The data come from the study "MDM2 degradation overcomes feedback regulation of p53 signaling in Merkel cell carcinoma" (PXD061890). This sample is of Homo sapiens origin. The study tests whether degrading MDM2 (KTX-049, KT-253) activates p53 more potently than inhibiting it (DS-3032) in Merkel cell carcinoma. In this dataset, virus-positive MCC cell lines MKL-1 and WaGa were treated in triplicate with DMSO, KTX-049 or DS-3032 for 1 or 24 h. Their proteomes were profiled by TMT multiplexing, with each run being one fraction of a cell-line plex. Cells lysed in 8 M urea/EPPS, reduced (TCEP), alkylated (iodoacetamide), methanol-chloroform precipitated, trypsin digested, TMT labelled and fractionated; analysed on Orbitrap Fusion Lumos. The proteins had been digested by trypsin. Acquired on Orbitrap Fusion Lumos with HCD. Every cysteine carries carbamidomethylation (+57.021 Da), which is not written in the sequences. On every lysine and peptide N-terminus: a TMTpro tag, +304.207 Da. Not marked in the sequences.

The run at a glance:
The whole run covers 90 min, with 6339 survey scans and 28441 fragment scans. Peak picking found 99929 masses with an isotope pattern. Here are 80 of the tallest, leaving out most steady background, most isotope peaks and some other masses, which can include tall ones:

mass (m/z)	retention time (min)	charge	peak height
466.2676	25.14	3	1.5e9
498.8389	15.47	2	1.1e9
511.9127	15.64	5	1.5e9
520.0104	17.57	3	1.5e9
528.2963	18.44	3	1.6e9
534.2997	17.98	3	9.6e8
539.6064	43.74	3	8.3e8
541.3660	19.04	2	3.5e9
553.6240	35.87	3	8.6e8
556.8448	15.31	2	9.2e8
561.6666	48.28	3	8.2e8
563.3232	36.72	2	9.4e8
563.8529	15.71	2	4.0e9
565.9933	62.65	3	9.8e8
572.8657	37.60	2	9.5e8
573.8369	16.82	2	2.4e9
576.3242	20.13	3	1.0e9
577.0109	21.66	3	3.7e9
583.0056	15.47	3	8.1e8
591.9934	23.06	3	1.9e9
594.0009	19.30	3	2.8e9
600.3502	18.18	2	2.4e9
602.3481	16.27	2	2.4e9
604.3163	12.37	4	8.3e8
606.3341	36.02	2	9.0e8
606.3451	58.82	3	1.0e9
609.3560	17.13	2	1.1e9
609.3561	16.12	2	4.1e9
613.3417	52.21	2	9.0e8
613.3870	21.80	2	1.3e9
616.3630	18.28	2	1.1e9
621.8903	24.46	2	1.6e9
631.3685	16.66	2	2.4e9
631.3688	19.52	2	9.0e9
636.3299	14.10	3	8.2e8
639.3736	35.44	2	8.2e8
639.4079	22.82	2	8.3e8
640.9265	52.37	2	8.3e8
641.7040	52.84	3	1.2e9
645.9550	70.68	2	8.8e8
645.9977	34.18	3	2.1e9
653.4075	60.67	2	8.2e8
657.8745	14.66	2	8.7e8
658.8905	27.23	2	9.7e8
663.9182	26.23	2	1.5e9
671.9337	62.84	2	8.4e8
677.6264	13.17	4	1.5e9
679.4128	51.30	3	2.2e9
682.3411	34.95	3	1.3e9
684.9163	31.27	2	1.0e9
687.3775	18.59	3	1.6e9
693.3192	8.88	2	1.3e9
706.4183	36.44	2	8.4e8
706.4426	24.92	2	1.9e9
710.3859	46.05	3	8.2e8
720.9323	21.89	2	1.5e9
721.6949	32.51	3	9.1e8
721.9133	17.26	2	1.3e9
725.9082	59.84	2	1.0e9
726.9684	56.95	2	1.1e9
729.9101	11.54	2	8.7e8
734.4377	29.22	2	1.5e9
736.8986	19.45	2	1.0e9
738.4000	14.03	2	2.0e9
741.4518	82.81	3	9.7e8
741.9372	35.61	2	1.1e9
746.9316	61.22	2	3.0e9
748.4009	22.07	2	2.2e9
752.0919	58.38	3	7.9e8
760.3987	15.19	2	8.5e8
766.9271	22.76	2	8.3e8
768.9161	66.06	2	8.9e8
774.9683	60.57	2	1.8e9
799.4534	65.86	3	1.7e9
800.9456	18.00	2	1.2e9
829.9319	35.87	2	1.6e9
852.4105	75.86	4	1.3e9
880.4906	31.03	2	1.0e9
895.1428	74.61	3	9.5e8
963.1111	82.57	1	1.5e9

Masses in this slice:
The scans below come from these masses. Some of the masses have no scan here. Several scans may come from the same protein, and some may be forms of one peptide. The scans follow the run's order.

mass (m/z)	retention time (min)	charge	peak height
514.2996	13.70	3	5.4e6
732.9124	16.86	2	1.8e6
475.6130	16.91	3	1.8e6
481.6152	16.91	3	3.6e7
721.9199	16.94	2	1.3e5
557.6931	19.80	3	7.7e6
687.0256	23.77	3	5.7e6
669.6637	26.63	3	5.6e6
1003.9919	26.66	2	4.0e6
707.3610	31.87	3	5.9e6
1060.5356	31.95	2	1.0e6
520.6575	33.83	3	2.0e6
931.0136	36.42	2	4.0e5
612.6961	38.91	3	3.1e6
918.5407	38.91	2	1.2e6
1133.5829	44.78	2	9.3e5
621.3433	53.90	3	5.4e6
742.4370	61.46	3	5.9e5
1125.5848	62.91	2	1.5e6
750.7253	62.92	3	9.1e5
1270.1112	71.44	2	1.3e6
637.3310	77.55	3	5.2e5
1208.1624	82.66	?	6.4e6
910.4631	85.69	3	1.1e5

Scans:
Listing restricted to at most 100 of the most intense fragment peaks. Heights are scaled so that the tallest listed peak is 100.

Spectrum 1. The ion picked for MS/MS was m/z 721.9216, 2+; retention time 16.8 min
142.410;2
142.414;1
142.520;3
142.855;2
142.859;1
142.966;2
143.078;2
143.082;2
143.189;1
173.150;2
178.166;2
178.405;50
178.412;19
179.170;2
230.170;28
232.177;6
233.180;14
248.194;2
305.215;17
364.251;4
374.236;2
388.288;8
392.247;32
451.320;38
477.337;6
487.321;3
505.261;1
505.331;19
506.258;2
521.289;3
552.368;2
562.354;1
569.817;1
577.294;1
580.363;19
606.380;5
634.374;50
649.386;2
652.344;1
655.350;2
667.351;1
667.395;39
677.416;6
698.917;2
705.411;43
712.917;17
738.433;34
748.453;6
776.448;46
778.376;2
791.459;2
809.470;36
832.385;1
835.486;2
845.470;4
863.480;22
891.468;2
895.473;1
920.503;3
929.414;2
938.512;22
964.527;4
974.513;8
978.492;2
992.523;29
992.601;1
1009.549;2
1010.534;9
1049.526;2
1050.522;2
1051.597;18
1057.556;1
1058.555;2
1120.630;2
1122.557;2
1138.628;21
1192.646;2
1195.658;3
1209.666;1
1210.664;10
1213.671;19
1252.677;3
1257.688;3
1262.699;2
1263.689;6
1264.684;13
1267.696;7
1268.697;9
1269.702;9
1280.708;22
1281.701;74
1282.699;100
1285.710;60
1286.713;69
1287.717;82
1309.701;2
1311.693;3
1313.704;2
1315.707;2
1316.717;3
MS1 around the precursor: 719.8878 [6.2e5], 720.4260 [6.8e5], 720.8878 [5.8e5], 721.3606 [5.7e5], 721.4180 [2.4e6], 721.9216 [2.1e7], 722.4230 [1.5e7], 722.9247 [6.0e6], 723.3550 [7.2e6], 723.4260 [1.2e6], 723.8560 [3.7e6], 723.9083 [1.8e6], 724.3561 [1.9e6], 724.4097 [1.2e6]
Proposed peptides:
* SLEAASEK (0.99)
Protein: Tropomyosin alpha-4 chain (TPM4, P67936)
Peak annotations:
  305.215 whole tag
  364.251 a1+
  392.247 b1+
  451.320 y1+
  477.337 a2+
  487.321 b2-H2O+
  505.331 b2+
  562.354 y2-H2O+
  580.363 y2+
  606.380 a3+
  634.374 b3+
  649.386 y3-H2O+
  667.395 y3+
  677.416 a4+
  705.411 b4+
  712.917 precursor-H2O++
  738.433 y4+
  748.453 a5+
  776.448 b5+
  791.459 y5-H2O+
  809.470 y5+
  835.486 a6+
  845.470 b6-H2O+
  863.480 b6+
  920.503 y6-H2O+
  938.512 y6+
  964.527 a7+
  974.513 b7-H2O+
  992.523 b7+
  1051.597 y7+

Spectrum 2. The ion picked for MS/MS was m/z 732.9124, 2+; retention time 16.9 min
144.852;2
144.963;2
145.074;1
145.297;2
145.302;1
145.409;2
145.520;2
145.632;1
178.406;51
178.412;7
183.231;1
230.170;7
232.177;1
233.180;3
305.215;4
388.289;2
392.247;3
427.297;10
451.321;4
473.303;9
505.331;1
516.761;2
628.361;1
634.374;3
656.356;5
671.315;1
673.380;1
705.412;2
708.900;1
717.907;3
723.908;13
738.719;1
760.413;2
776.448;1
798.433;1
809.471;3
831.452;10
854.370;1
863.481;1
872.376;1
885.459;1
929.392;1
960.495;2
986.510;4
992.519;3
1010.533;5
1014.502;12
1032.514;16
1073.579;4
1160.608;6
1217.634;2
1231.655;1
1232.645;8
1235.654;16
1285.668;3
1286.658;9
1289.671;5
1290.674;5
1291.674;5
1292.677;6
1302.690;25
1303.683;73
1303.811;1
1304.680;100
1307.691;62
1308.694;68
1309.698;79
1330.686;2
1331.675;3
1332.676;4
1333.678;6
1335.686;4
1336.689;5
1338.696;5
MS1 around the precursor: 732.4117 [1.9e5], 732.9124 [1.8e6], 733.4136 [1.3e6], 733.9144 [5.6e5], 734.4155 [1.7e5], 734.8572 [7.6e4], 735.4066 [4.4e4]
Proposed peptides:
* SLEAASEK + a sodium ion in place of a proton (+21.982 Da) (site open) (0.40)
* other (0.60)
Protein: Tropomyosin alpha-4 chain (TPM4, P67936), if the peptide is right
Peak annotations:
  305.215 whole tag
  392.247 b1+
  451.321 y1+
  505.331 b2+
  634.374 b3+
  705.412 b4+
  723.908 precursor-H2O++
  760.413 y4+
  776.448 b5+
  831.452 y5+
  863.481 b6+
  960.495 y6+
  986.510 a7+
  1014.502 b7+
  1073.579 y7+

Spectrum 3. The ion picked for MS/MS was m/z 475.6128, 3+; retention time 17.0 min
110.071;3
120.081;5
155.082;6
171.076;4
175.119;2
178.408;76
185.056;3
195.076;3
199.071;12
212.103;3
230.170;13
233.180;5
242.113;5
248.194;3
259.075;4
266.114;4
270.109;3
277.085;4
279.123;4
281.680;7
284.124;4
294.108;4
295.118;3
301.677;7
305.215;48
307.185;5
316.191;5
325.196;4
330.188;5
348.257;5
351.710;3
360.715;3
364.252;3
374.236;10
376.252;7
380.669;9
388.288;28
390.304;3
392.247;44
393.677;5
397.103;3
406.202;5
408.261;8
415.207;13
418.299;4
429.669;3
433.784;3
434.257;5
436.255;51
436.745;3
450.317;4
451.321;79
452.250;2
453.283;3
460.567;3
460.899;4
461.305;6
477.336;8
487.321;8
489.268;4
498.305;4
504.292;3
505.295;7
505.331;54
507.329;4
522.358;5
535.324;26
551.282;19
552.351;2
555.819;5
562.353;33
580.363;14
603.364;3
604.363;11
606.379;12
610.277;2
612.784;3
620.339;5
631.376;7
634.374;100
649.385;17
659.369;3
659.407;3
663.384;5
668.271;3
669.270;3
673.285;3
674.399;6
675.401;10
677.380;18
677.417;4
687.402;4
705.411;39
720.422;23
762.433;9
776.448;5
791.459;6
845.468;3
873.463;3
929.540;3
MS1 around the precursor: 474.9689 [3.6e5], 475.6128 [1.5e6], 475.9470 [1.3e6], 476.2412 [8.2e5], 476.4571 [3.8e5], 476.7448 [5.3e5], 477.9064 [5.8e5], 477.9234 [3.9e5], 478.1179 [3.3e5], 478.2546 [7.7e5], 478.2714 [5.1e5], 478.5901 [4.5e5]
Relative to scan 1, the neutral mass is about 18.01 Da lighter. Shared peaks include that scan's b1+, b2+, b3+, b4+, b5+, y1+ and y2+. Moved by the same mass: scan 1's b6+ to 845.468, y3+ to 649.385, y4+ to 720.422, y5+ to 791.459.
Proposed peptides:
* SLEAAS[-18.0106]EK (0.85)
* other (0.15)
Protein: Tropomyosin alpha-4 chain (TPM4, P67936)
Peak annotations:
  171.076 int S[-18.0106]E-CO
  199.071 int S[-18.0106]E
  212.103 int AAS[-18.0106]
  270.109 int AS[-18.0106]E
  281.680 y2-H2O++
  305.215 whole tag
  316.191 y3-H2O++
  325.196 y3++
  351.710 y4-H2O++
  360.715 y4++
  364.252 a1+
  392.247 b1+
  451.321 y1+
  477.336 a2+
  487.321 b2-H2O+
  505.331 b2+
  562.353 y2-H2O+
  580.363 y2+
  606.379 a3+
  631.376 y3-H2O+
  634.374 b3+
  649.385 y3+
  677.417 a4+
  687.402 b4-H2O+
  705.411 b4+
  720.422 y4+
  776.448 b5+
  791.459 y5+
  845.468 b6+

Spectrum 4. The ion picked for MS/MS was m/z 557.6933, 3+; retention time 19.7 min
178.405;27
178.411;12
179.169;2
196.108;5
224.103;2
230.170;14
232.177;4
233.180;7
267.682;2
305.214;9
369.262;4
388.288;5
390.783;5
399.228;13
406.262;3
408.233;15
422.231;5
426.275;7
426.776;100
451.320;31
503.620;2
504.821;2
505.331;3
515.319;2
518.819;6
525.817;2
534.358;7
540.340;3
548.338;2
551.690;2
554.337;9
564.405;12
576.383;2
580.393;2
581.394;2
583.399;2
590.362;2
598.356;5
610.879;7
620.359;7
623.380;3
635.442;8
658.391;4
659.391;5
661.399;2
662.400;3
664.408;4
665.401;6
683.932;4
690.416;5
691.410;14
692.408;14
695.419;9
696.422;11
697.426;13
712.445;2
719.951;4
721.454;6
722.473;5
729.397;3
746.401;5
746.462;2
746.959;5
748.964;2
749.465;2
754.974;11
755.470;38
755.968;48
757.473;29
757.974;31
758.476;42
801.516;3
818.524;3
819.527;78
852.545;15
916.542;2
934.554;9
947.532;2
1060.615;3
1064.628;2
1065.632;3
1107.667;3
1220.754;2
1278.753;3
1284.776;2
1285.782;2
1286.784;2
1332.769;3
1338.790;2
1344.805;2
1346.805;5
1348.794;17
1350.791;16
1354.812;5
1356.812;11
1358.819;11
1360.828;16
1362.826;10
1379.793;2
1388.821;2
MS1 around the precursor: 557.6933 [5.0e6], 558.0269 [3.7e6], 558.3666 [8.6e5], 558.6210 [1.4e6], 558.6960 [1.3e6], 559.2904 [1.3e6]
Proposed peptides:
* KDPSALK (0.99)
Protein: rRNA-processing protein FCF1 homolog (FCF1, Q9Y324)
Peak annotations:
  305.214 whole tag
  369.262 b1++
  426.776 b2++
  451.320 y1+
  518.819 b4++
  551.690 precursor-H2O+++
  554.337 b5++
  564.405 y2+
  610.879 b6++
  635.442 y3+
  722.473 y4+
  801.516 y5-H2O+
  819.527 y5+
  852.545 b2+
  916.542 y6-H2O+
  934.554 y6+
  1107.667 b5+
  1220.754 b6+

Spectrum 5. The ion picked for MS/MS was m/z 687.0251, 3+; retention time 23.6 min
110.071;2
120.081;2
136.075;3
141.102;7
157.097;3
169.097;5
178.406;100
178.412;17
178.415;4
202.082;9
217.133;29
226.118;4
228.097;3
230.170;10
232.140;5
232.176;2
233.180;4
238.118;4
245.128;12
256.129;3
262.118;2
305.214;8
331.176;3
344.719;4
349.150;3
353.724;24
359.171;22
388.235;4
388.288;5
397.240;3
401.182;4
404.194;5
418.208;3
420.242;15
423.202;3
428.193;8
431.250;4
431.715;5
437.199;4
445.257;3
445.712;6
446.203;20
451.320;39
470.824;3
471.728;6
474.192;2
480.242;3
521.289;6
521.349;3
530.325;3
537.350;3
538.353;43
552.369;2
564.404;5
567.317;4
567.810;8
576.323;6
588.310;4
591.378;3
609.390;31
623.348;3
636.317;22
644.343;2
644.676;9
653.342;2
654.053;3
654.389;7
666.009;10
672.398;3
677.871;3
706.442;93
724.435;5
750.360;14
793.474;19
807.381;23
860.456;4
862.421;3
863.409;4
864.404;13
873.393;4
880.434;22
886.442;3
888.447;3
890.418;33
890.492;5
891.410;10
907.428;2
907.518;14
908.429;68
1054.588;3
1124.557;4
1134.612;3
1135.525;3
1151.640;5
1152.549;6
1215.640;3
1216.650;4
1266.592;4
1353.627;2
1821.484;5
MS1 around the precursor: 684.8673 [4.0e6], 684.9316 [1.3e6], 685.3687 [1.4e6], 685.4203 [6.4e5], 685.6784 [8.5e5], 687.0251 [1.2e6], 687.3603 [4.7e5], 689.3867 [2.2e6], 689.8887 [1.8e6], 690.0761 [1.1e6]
Proposed peptides:
* DTDNGTPFNSPASK (0.99)
Protein: Poly(A) polymerase gamma (PAPOLG, Q9BWT3)
Peak annotations:
  120.081 F immonium
  141.102 int PA-CO
  169.097 int PA
  202.082 int NS
  217.133 int PF-CO
  238.118 int GTP-H2O
  245.128 int PF
  256.129 int GTP
  262.118 int FN
  305.214 whole tag
  344.719 y4-H2O++
  349.150 int FNS
  353.724 y4++
  359.171 int PFN
  388.235 y5-H2O++
  397.240 y5++
  420.242 b1+
  445.257 y6-H2O++
  446.203 int PFNS
  451.320 y1+
  521.289 b2+
  538.353 y2+
  567.317 y8-H2O++
  567.810 y8-NH3++
  576.323 y8++
  591.378 y3-H2O+
  609.390 y3+
  636.317 b3+
  706.442 y4+
  750.360 b4+
  793.474 y5+
  807.381 b5+
  880.434 a6+
  890.418 b6-H2O+
  890.492 y6-NH3+
  891.410 b6-NH3+
  907.518 y6+
  908.429 b6+
  1054.588 y7+
  1124.557 a8+
  1134.612 y8-NH3+
  1135.525 b8-NH3+
  1151.640 y8+
  1152.549 b8+
  1266.592 b9+
  1353.627 b10+

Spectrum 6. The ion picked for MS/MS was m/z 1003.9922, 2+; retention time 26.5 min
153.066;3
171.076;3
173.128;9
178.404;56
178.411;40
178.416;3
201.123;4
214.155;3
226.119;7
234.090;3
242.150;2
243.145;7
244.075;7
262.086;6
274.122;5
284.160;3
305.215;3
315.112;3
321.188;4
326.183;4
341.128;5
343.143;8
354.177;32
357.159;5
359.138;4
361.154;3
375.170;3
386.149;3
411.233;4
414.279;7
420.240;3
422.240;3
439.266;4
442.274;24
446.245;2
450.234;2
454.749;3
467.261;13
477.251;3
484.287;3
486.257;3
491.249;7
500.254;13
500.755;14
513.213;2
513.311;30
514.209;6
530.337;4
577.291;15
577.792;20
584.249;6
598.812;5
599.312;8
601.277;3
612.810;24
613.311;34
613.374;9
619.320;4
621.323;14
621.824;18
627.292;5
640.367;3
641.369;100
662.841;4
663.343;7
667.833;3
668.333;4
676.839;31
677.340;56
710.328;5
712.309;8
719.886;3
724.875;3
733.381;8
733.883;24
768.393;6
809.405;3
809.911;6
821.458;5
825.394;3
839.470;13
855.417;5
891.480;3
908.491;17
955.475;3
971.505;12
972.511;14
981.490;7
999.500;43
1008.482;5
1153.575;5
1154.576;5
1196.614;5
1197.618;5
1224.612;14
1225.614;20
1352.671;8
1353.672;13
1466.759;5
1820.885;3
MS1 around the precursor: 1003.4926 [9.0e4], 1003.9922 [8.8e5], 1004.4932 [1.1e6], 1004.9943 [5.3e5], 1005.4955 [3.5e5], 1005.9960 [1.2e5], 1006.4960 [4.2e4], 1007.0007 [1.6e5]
Proposed peptides:
* HAQPTCPGAQLCTVY (0.99)
Protein: Fatty acid synthase (FASN, P49327)
Peak annotations:
  226.119 int PGA
  305.215 whole tag
  315.112 int CPG
  341.128 int PTC-H2O
  343.143 int CTV-H2O
  354.177 int PGAQ
  357.159 int LCT-H2O
  359.138 int PTC
  361.154 int CTV
  375.170 int LCT
  386.149 int CPGA
  414.279 a1+
  442.274 b1+
  467.261 int PGAQL
  513.213 int PTCPG
  513.311 b2+
  577.291 b8++
  577.792 b8++ isotope
  584.249 int PTCPGA
  612.810 b9++
  613.311 b9++ isotope
  613.374 a3+
  627.292 int PGAQLC
  641.369 b3+
  667.833 b10-H2O++
  668.333 b10-H2O++ isotope
  676.839 b10++
  733.381 b11++
  821.458 b5-H2O+
  839.470 b5+
  971.505 a6+
  972.511 a6+ isotope
  981.490 b6-H2O+
  999.500 b6+
  1008.482 y9+
  1153.575 b8+
  1154.576 b8+ isotope
  1196.614 a9+
  1197.618 a9+ isotope
  1224.612 b9+
  1225.614 b9+ isotope
  1352.671 b10+
  1353.672 b10+ isotope

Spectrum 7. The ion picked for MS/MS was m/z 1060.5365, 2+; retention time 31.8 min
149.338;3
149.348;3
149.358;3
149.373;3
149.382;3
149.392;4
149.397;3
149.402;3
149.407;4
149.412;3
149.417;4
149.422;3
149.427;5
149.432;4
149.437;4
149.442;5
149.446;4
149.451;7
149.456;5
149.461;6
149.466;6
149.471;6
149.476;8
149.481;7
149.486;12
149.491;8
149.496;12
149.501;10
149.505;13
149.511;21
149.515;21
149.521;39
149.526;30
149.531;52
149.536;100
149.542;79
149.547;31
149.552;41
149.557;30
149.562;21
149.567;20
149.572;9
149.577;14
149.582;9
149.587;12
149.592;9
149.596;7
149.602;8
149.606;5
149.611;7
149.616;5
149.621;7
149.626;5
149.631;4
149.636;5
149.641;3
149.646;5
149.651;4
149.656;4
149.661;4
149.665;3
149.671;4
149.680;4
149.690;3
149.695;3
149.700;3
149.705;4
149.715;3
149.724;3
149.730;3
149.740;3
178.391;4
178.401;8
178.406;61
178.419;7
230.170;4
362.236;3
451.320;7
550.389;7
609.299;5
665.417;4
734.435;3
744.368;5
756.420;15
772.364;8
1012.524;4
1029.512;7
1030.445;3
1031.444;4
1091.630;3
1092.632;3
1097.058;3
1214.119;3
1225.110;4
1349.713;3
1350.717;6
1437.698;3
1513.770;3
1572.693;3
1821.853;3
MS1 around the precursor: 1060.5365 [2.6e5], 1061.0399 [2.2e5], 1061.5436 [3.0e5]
Proposed peptides:
* GSCYPCPETVDVK (0.90)
Protein: NF-X1-type zinc finger protein NFXL1 (NFXL1, Q6ZNB6)
Peak annotations:
  362.236 b1+
  451.320 y1+
  550.389 y2+
  609.299 b3+
  665.417 y3+
  744.368 a4+
  772.364 b4+
  1091.630 y7+
  1092.632 y7+ isotope

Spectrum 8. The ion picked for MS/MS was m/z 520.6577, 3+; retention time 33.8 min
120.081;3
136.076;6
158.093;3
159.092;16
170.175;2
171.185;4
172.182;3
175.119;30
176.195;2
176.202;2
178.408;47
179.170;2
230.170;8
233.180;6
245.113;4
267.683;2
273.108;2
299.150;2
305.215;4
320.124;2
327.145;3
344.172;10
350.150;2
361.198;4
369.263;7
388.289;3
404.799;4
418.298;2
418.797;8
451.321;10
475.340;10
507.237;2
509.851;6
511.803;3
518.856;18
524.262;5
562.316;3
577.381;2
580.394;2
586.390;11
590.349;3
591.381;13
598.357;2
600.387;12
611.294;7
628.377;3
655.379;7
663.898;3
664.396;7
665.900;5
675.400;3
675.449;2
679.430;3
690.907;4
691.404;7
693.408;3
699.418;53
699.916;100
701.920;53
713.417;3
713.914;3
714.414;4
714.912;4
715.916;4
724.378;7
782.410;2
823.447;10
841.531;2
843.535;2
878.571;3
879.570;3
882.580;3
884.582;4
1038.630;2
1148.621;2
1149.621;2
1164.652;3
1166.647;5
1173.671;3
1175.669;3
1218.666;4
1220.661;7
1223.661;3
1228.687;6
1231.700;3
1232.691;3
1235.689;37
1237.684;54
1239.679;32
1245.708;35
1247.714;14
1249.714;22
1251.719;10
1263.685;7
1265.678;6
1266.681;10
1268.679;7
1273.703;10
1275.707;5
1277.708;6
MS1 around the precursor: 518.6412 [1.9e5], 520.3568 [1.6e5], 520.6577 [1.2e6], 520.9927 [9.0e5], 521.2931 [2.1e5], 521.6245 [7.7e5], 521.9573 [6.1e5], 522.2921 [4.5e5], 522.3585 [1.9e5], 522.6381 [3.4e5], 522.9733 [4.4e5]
Proposed peptides:
* KVISYWR (0.99)
Protein: Epoxide hydrolase 1 (EPHX1, P07099)
Peak annotations:
  136.076 Y immonium
  158.093 y1-NH3+
  159.092 W immonium
  175.119 y1+
  305.215 whole tag
  344.172 y2-NH3+
  361.198 y2+
  369.263 b1++
  418.797 b2++
  475.340 b3++
  507.237 y3-NH3+
  509.851 b4-H2O++
  518.856 b4++
  524.262 y3+
  591.381 b5-H2O++
  600.387 b5++
  611.294 y4+
  724.378 y5+
  823.447 y6+

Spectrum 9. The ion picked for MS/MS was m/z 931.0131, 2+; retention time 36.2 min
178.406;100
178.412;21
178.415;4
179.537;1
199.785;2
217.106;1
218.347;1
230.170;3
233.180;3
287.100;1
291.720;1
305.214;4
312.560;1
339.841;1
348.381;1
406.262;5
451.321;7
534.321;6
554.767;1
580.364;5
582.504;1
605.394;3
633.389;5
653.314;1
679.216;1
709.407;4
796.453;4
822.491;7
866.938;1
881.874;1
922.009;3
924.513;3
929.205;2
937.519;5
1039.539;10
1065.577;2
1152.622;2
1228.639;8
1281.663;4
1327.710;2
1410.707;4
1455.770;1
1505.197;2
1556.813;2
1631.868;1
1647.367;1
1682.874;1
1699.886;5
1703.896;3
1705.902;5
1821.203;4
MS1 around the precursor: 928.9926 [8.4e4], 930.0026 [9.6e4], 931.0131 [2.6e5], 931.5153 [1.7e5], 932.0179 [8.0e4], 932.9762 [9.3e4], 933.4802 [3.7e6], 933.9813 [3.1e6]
Proposed peptides:
* TQVYQDLEEK (0.99)
Protein: Probable ribonuclease ZC3H12C (ZC3H12C, Q9C0D7)
Peak annotations:
  305.214 whole tag
  406.262 b1+
  451.321 y1+
  534.321 b2+
  580.364 y2+
  605.394 a3+
  633.389 b3+
  709.407 y3+
  796.453 b4+
  822.491 y4+
  922.009 precursor-H2O++
  924.513 b5+
  937.519 y5+
  1039.539 b6+
  1065.577 y6+
  1152.622 b7+
  1228.639 y7+
  1281.663 b8+
  1327.710 y8+
  1410.707 b9+
  1455.770 y9+

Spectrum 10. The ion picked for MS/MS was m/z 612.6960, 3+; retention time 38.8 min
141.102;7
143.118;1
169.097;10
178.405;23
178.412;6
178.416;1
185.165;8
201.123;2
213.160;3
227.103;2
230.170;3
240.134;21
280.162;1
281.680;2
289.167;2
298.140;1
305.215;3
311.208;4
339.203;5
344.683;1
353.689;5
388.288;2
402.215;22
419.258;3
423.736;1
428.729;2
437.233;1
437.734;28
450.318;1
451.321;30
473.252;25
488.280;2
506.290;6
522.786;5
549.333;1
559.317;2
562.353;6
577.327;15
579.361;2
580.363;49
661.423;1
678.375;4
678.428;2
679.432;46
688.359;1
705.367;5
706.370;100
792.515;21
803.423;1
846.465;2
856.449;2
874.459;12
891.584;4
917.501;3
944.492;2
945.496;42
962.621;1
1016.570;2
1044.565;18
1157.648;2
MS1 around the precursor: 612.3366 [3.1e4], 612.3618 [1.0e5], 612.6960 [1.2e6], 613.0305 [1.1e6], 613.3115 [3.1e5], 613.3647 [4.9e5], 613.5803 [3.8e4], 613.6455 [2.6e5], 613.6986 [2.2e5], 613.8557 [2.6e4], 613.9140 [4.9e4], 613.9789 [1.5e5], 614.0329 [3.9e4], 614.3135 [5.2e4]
Proposed peptides:
* NSAEPAAVIVEK (0.99)
Protein: Poly(A) polymerase gamma (PAPOLG, Q9BWT3)
Peak annotations:
  141.102 int PA-CO
  169.097 int PA
  185.165 int VI-CO
  213.160 int VI
  227.103 int EP
  240.134 int PAA
  281.680 y2-H2O++
  298.140 int AEP
  305.215 whole tag
  339.203 int PAAV
  419.258 b1+
  451.321 y1+
  488.280 b2-H2O+
  506.290 b2+
  549.333 a3+
  559.317 b3-H2O+
  562.353 y2-H2O+
  577.327 b3+
  580.363 y2+
  661.423 y3-H2O+
  678.375 a4+
  679.432 y3+
  688.359 b4-H2O+
  706.370 b4+
  792.515 y4+
  803.423 b5+
  846.465 a6+
  856.449 b6-H2O+
  874.459 b6+
  891.584 y5+
  917.501 a7+
  945.496 b7+
  962.621 y6+
  1016.570 a8+
  1044.565 b8+
  1157.648 b9+

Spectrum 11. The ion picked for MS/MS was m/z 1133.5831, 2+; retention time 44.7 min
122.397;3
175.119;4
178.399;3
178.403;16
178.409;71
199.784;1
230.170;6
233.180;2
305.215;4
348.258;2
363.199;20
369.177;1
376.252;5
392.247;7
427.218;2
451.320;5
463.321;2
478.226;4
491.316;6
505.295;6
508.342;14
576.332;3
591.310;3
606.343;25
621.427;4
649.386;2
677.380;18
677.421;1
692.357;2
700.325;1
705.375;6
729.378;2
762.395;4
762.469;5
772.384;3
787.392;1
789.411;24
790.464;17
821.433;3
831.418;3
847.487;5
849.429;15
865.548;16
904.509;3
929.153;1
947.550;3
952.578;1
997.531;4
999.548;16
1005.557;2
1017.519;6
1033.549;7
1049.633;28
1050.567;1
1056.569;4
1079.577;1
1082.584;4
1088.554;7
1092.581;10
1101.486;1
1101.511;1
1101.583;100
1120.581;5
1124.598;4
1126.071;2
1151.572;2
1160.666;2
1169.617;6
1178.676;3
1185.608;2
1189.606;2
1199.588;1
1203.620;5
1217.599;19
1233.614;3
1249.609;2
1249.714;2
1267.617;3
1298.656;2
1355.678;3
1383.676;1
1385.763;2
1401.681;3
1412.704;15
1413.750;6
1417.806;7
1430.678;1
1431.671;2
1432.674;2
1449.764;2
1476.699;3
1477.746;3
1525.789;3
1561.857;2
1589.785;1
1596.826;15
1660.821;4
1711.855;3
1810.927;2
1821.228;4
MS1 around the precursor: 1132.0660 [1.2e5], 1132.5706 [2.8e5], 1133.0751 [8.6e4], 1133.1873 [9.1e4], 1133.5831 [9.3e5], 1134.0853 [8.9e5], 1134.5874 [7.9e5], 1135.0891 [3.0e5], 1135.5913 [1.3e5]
Proposed peptides:
* SVDAIGGESM[+15.9949]PIPTIDTSR (0.99)
Protein: Poly(A) polymerase gamma (PAPOLG, Q9BWT3)
Peak annotations:
  175.119 y1+
  305.215 whole tag
  363.199 y3+
  392.247 b1+
  427.218 int PTID
  463.321 a2+
  478.226 y4+
  491.316 b2+
  591.310 y5+
  606.343 b3+
  649.386 a4+
  677.380 b4+
  692.357 y6+
  762.469 a5+
  772.384 y7-NH3+
  789.411 y7+
  790.464 b5+
  847.487 b6+
  904.509 b7+
  999.548 y9+
  1005.557 a8+
  1033.549 b8+
  1082.584 y10-CH4SO+
  1092.581 a9+
  1101.583 precursor-CH4SO++
  1120.581 b9+
  1169.617 y11-CH4SO+
  1203.620 b10-CH4SO+
  1233.614 y11+
  1249.609 b10-H2O+
  1267.617 b10+
  1298.656 y12-CH4SO+
  1355.678 y13-CH4SO+
  1401.681 y13-H2O+
  1412.704 y14-CH4SO+
  1413.750 b12-CH4SO+
  1449.764 a12+
  1476.699 y14+
  1477.746 b12+
  1525.789 y15-CH4SO+
  1589.785 y15+
  1596.826 y16-CH4SO+
  1660.821 y16+
  1711.855 y17-CH4SO+
  1810.927 y18-CH4SO+

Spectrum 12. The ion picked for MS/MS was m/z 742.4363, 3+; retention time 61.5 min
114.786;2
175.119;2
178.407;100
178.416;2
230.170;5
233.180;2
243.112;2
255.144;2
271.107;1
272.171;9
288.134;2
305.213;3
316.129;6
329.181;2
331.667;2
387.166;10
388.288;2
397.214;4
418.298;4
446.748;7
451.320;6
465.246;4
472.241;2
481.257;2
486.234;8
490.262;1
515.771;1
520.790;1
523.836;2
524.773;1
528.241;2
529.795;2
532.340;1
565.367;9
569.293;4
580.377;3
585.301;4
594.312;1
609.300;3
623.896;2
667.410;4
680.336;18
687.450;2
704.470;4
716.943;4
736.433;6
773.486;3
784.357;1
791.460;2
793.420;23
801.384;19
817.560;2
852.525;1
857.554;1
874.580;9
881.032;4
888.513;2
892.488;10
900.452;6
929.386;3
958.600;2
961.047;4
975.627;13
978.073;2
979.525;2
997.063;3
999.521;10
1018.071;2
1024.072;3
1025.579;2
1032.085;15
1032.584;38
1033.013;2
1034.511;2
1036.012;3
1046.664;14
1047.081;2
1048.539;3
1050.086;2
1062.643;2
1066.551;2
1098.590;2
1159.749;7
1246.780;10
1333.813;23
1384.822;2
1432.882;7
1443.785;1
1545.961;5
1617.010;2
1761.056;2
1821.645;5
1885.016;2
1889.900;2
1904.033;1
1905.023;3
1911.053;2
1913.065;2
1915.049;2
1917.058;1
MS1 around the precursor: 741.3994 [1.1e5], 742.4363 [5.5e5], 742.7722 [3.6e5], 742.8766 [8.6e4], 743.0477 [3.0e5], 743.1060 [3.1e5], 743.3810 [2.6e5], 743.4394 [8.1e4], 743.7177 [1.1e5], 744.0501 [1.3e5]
Proposed peptides:
* CGSALVSSLATGLKPR (0.99)
Protein: CWF19-like protein 1 (CWF19L1, Q69YN2)
Peak annotations:
  175.119 y1+
  255.144 y2-NH3+
  272.171 y2+
  305.213 whole tag
  329.181 int GSAL
  465.246 b1+
  523.836 y7++
  580.377 y8++
  609.300 b3+
  623.896 y9++
  667.410 y10++
  680.336 b4+
  687.450 y3-NH3+
  704.470 y3+
  716.943 y11++
  736.433 precursor-H2O+++
  773.486 y12++
  793.420 b5+
  817.560 y4+
  852.525 y14++
  857.554 y5-NH3+
  874.580 y5+
  881.032 y15++
  892.488 b6+
  958.600 y6-NH3+
  975.627 y6+
  979.525 b7+
  1046.664 y7+
  1048.539 b8-H2O+
  1066.551 b8+
  1159.749 y8+
  1246.780 y9+
  1333.813 y10+
  1432.882 y11+
  1545.961 y12+
  1617.010 y13+
  1761.056 y15+

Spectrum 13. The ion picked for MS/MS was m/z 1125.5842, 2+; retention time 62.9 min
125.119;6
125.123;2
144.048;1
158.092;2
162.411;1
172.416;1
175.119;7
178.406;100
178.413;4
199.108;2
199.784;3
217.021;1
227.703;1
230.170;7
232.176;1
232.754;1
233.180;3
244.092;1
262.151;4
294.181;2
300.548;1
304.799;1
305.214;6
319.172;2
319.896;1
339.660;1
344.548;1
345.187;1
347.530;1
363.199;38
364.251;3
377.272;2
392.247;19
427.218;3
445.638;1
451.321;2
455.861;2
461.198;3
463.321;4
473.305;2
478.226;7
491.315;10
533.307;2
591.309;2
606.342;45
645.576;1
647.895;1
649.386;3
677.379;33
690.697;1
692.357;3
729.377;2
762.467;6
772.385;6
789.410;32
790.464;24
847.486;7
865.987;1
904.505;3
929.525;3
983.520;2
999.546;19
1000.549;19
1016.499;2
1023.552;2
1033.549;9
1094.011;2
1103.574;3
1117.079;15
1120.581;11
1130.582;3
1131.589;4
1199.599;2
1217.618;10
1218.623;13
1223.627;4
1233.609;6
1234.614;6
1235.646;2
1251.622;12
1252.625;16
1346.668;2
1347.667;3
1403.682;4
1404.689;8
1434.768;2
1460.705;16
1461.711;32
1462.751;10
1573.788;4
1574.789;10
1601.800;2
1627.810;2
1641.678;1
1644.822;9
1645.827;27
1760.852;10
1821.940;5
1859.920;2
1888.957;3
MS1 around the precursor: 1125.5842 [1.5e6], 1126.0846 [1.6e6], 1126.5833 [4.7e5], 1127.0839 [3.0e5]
Compared with scan 11, the neutral mass is about 16.00 Da lighter. The peaks in common include scan 11's b9+, y1+, y3+, y4+, y5+, y6+, y7+ and y9+. Moved by the same mass: scan 11's b10+ to 1251.622, y11+ to 1217.618, y14+ to 1460.705, y15+ to 1573.788, y16+ to 1644.822.
Proposed peptides:
* SVDAIGGESMPIPTIDTSR (0.99)
Protein: Poly(A) polymerase gamma (PAPOLG, Q9BWT3)
Peak annotations:
  158.092 y1-NH3+
  175.119 y1+
  199.108 int PT
  244.092 int GGE
  262.151 y2+
  305.214 whole tag
  345.187 y3-H2O+
  363.199 y3+
  364.251 a1+
  392.247 b1+
  427.218 int PTID
  461.198 y4-NH3+
  463.321 a2+
  473.305 b2-H2O+
  478.226 y4+
  491.315 b2+
  591.309 y5+
  606.342 b3+
  649.386 a4+
  677.379 b4+
  692.357 y6+
  762.467 a5+
  772.385 y7-NH3+
  789.410 y7+
  790.464 b5+
  847.486 b6+
  904.505 b7+
  999.546 y9+
  1000.549 y9+ isotope
  1033.549 b8+
  1117.079 precursor-NH3++
  1120.581 b9+
  1130.582 y10+
  1199.599 y11-H2O+
  1217.618 y11+
  1218.623 y11+ isotope
  1223.627 a10+
  1233.609 b10-H2O+
  1234.614 b10-H2O+ isotope
  1251.622 b10+
  1252.625 b10+ isotope
  1346.668 y12+
  1347.667 y12+ isotope
  1403.682 y13+
  1460.705 y14+
  1573.788 y15+
  1627.810 y16-NH3+
  1644.822 y16+

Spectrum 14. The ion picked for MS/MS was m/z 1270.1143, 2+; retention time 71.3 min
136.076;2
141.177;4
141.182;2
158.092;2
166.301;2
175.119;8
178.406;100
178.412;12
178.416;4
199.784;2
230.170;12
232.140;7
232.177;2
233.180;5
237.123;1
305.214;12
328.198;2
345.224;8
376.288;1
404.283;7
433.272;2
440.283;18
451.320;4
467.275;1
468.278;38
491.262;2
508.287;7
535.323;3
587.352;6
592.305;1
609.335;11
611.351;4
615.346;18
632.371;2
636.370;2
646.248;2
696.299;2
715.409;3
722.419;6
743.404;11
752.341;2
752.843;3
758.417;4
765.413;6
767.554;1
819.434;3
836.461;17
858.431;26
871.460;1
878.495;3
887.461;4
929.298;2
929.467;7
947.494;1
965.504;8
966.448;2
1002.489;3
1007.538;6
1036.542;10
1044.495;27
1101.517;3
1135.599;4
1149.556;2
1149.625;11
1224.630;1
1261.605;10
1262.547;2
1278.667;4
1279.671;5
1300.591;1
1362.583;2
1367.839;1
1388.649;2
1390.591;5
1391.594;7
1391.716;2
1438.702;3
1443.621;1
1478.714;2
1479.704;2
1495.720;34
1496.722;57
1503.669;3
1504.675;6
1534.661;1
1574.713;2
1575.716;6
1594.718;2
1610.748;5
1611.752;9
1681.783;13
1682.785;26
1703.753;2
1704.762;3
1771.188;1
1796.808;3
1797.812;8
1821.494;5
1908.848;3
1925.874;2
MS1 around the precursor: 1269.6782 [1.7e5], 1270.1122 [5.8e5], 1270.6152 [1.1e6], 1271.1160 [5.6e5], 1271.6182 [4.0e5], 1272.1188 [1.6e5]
Proposed peptides:
* YFQDADGCELAENITYLGR (0.99)
Protein: CWF19-like protein 1 (CWF19L1, Q69YN2)
Peak annotations:
  136.076 Y immonium
  158.092 y1-NH3+
  175.119 y1+
  232.140 y2+
  305.214 whole tag
  328.198 y3-NH3+
  345.224 y3+
  440.283 a1+
  468.278 b1+
  491.262 y4-NH3+
  508.287 y4+
  587.352 a2+
  592.305 y5-NH3+
  609.335 y5+
  615.346 b2+
  715.409 a3+
  722.419 y6+
  743.404 b3+
  819.434 y7-NH3+
  836.461 y7+
  858.431 b4+
  929.467 b5+
  947.494 y8-H2O+
  965.504 y8+
  1036.542 y9+
  1044.495 b6+
  1101.517 b7+
  1149.625 y10+
  1261.605 precursor-NH3++
  1278.667 y11+
  1279.671 y11+ isotope
  1390.591 b9+
  1391.594 b9+ isotope
  1438.702 y12+
  1495.720 y13+
  1496.722 y13+ isotope
  1503.669 b10+
  1574.713 b11+
  1610.748 y14+
  1611.752 y14+ isotope
  1681.783 y15+
  1682.785 y15+ isotope
  1703.753 b12+
  1704.762 b12+ isotope
  1796.808 y16+

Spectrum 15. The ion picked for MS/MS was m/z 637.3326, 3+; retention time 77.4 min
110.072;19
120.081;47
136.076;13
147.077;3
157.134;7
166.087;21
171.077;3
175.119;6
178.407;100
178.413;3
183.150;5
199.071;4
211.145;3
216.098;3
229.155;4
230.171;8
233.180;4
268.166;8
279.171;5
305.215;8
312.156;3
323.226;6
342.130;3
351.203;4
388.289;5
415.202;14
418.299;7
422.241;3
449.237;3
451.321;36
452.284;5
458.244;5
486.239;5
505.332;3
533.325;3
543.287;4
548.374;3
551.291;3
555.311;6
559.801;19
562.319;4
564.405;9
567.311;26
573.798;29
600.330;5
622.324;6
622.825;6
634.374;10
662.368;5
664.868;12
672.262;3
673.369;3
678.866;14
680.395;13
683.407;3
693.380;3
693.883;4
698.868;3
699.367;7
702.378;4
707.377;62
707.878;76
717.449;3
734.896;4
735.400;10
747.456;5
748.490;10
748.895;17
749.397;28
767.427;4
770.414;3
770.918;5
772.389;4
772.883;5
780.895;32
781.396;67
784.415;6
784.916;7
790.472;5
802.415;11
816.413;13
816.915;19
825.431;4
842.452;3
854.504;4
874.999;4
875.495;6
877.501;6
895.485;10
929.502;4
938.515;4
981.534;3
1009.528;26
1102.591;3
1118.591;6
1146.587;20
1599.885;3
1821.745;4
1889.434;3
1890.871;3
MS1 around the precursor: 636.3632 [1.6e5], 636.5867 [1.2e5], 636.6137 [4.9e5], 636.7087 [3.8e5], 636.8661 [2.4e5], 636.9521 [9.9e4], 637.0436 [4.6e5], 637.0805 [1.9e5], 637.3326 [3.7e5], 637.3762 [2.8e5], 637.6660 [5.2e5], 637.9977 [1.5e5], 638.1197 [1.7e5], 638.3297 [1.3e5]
Proposed peptides:
* FDLSQNHPLGM[+15.9949]AIF (0.99)
Protein: Fatty acid synthase (FASN, P49327)
Peak annotations:
  110.072 H immonium
  120.081 F immonium
  166.087 y1+
  268.166 int PLG
  279.171 y2+
  305.215 whole tag
  415.202 int PLGM[+15.9949]
  452.284 b1+
  486.239 int PLGM[+15.9949]A
  567.311 b2+
  573.798 b7++
  622.324 b8++
  622.825 b8++ isotope
  678.866 b9++
  680.395 b3+
  698.868 b10-NH3++
  707.377 b10++
  707.878 b10++ isotope
  767.427 b4+
  780.895 b11++
  816.413 b12++
  816.915 b12++ isotope
  895.485 b5+
  981.534 a6+
  1009.528 b6+
  1118.591 a7+
  1146.587 b7+

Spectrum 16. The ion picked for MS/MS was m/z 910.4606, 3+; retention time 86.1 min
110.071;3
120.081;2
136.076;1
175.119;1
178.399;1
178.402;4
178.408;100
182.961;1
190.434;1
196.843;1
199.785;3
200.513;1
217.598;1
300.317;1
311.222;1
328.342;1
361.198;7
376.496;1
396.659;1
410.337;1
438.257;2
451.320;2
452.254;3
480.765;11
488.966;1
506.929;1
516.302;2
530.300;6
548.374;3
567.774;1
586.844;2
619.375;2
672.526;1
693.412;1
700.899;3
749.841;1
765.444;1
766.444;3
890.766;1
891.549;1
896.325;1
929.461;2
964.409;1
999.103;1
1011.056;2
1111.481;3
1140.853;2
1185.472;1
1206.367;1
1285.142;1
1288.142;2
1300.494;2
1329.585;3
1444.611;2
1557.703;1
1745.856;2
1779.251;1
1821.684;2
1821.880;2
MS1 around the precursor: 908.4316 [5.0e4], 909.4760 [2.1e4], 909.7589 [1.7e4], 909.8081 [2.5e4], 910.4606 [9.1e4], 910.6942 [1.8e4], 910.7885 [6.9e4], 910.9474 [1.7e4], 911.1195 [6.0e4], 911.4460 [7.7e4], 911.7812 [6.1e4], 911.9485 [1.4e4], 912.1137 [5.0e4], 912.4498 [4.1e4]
Proposed peptides:
* NVTFHGVLLDAFFNESSADWR (0.99)
Protein: Fatty acid synthase (FASN, P49327)
Peak annotations:
  110.071 H immonium
  120.081 F immonium
  175.119 y1+
  361.198 y2+
  452.254 b5++
  480.765 b6++
  530.300 b7++
  586.844 b8++
  619.375 b3+
  700.899 b10++
  766.444 b4+
  964.409 y8+
  1111.481 y9+
  1329.585 y11+
  1444.611 y12+
  1557.703 y13+

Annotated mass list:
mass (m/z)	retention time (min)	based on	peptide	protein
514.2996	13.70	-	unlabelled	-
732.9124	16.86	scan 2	SLEAASEK with a sodium ion in place of a proton (+21.982 Da) (unlocalised) (only a guess)	TPM4, if the peptide is right
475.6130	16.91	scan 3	SLEAAS[-18.0106]EK	TPM4
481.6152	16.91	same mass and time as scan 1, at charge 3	SLEAASEK	TPM4
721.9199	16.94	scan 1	SLEAASEK	TPM4
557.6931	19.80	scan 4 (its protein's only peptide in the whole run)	KDPSALK	FCF1 (rests on one peptide)
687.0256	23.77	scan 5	DTDNGTPFNSPASK	PAPOLG
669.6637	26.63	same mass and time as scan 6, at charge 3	HAQPTCPGAQLCTVY	FASN
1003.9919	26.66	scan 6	HAQPTCPGAQLCTVY	FASN
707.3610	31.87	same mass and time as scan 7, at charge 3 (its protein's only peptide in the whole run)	GSCYPCPETVDVK	NFXL1 (rests on one peptide)
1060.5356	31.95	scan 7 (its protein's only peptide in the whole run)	GSCYPCPETVDVK	NFXL1 (rests on one peptide)
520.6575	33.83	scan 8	KVISYWR	EPHX1
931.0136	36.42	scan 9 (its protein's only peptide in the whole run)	TQVYQDLEEK	ZC3H12C (rests on one peptide)
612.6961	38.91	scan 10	NSAEPAAVIVEK	PAPOLG
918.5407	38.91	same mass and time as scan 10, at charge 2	NSAEPAAVIVEK	PAPOLG
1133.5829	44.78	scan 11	SVDAIGGESM[+15.9949]PIPTIDTSR	PAPOLG
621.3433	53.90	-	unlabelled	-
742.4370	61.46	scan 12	CGSALVSSLATGLKPR	CWF19L1
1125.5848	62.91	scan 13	SVDAIGGESMPIPTIDTSR	PAPOLG
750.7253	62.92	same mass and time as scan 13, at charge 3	SVDAIGGESMPIPTIDTSR	PAPOLG
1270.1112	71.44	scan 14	YFQDADGCELAENITYLGR	CWF19L1
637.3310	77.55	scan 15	FDLSQNHPLGM[+15.9949]AIF	FASN
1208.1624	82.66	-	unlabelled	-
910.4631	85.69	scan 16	NVTFHGVLLDAFFNESSADWR	FASN

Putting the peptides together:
- Scans 5, 10, 11 and 13: 3 peptides of Poly(A) polymerase gamma (PAPOLG, Q9BWT3). These scans cover residues 536-549, 561-572 and 684-702 of its 736 residues.
- Scans 6, 15 and 16: 3 peptides of Fatty acid synthase (FASN, P49327). These scans cover residues 1553-1567, 1772-1785 and 1788-1808 of its 2511 residues.
- Scans 12 and 14: 2 peptides of CWF19-like protein 1 (CWF19L1, Q69YN2). These scans cover residues 80-98 and 176-191 of its 538 residues.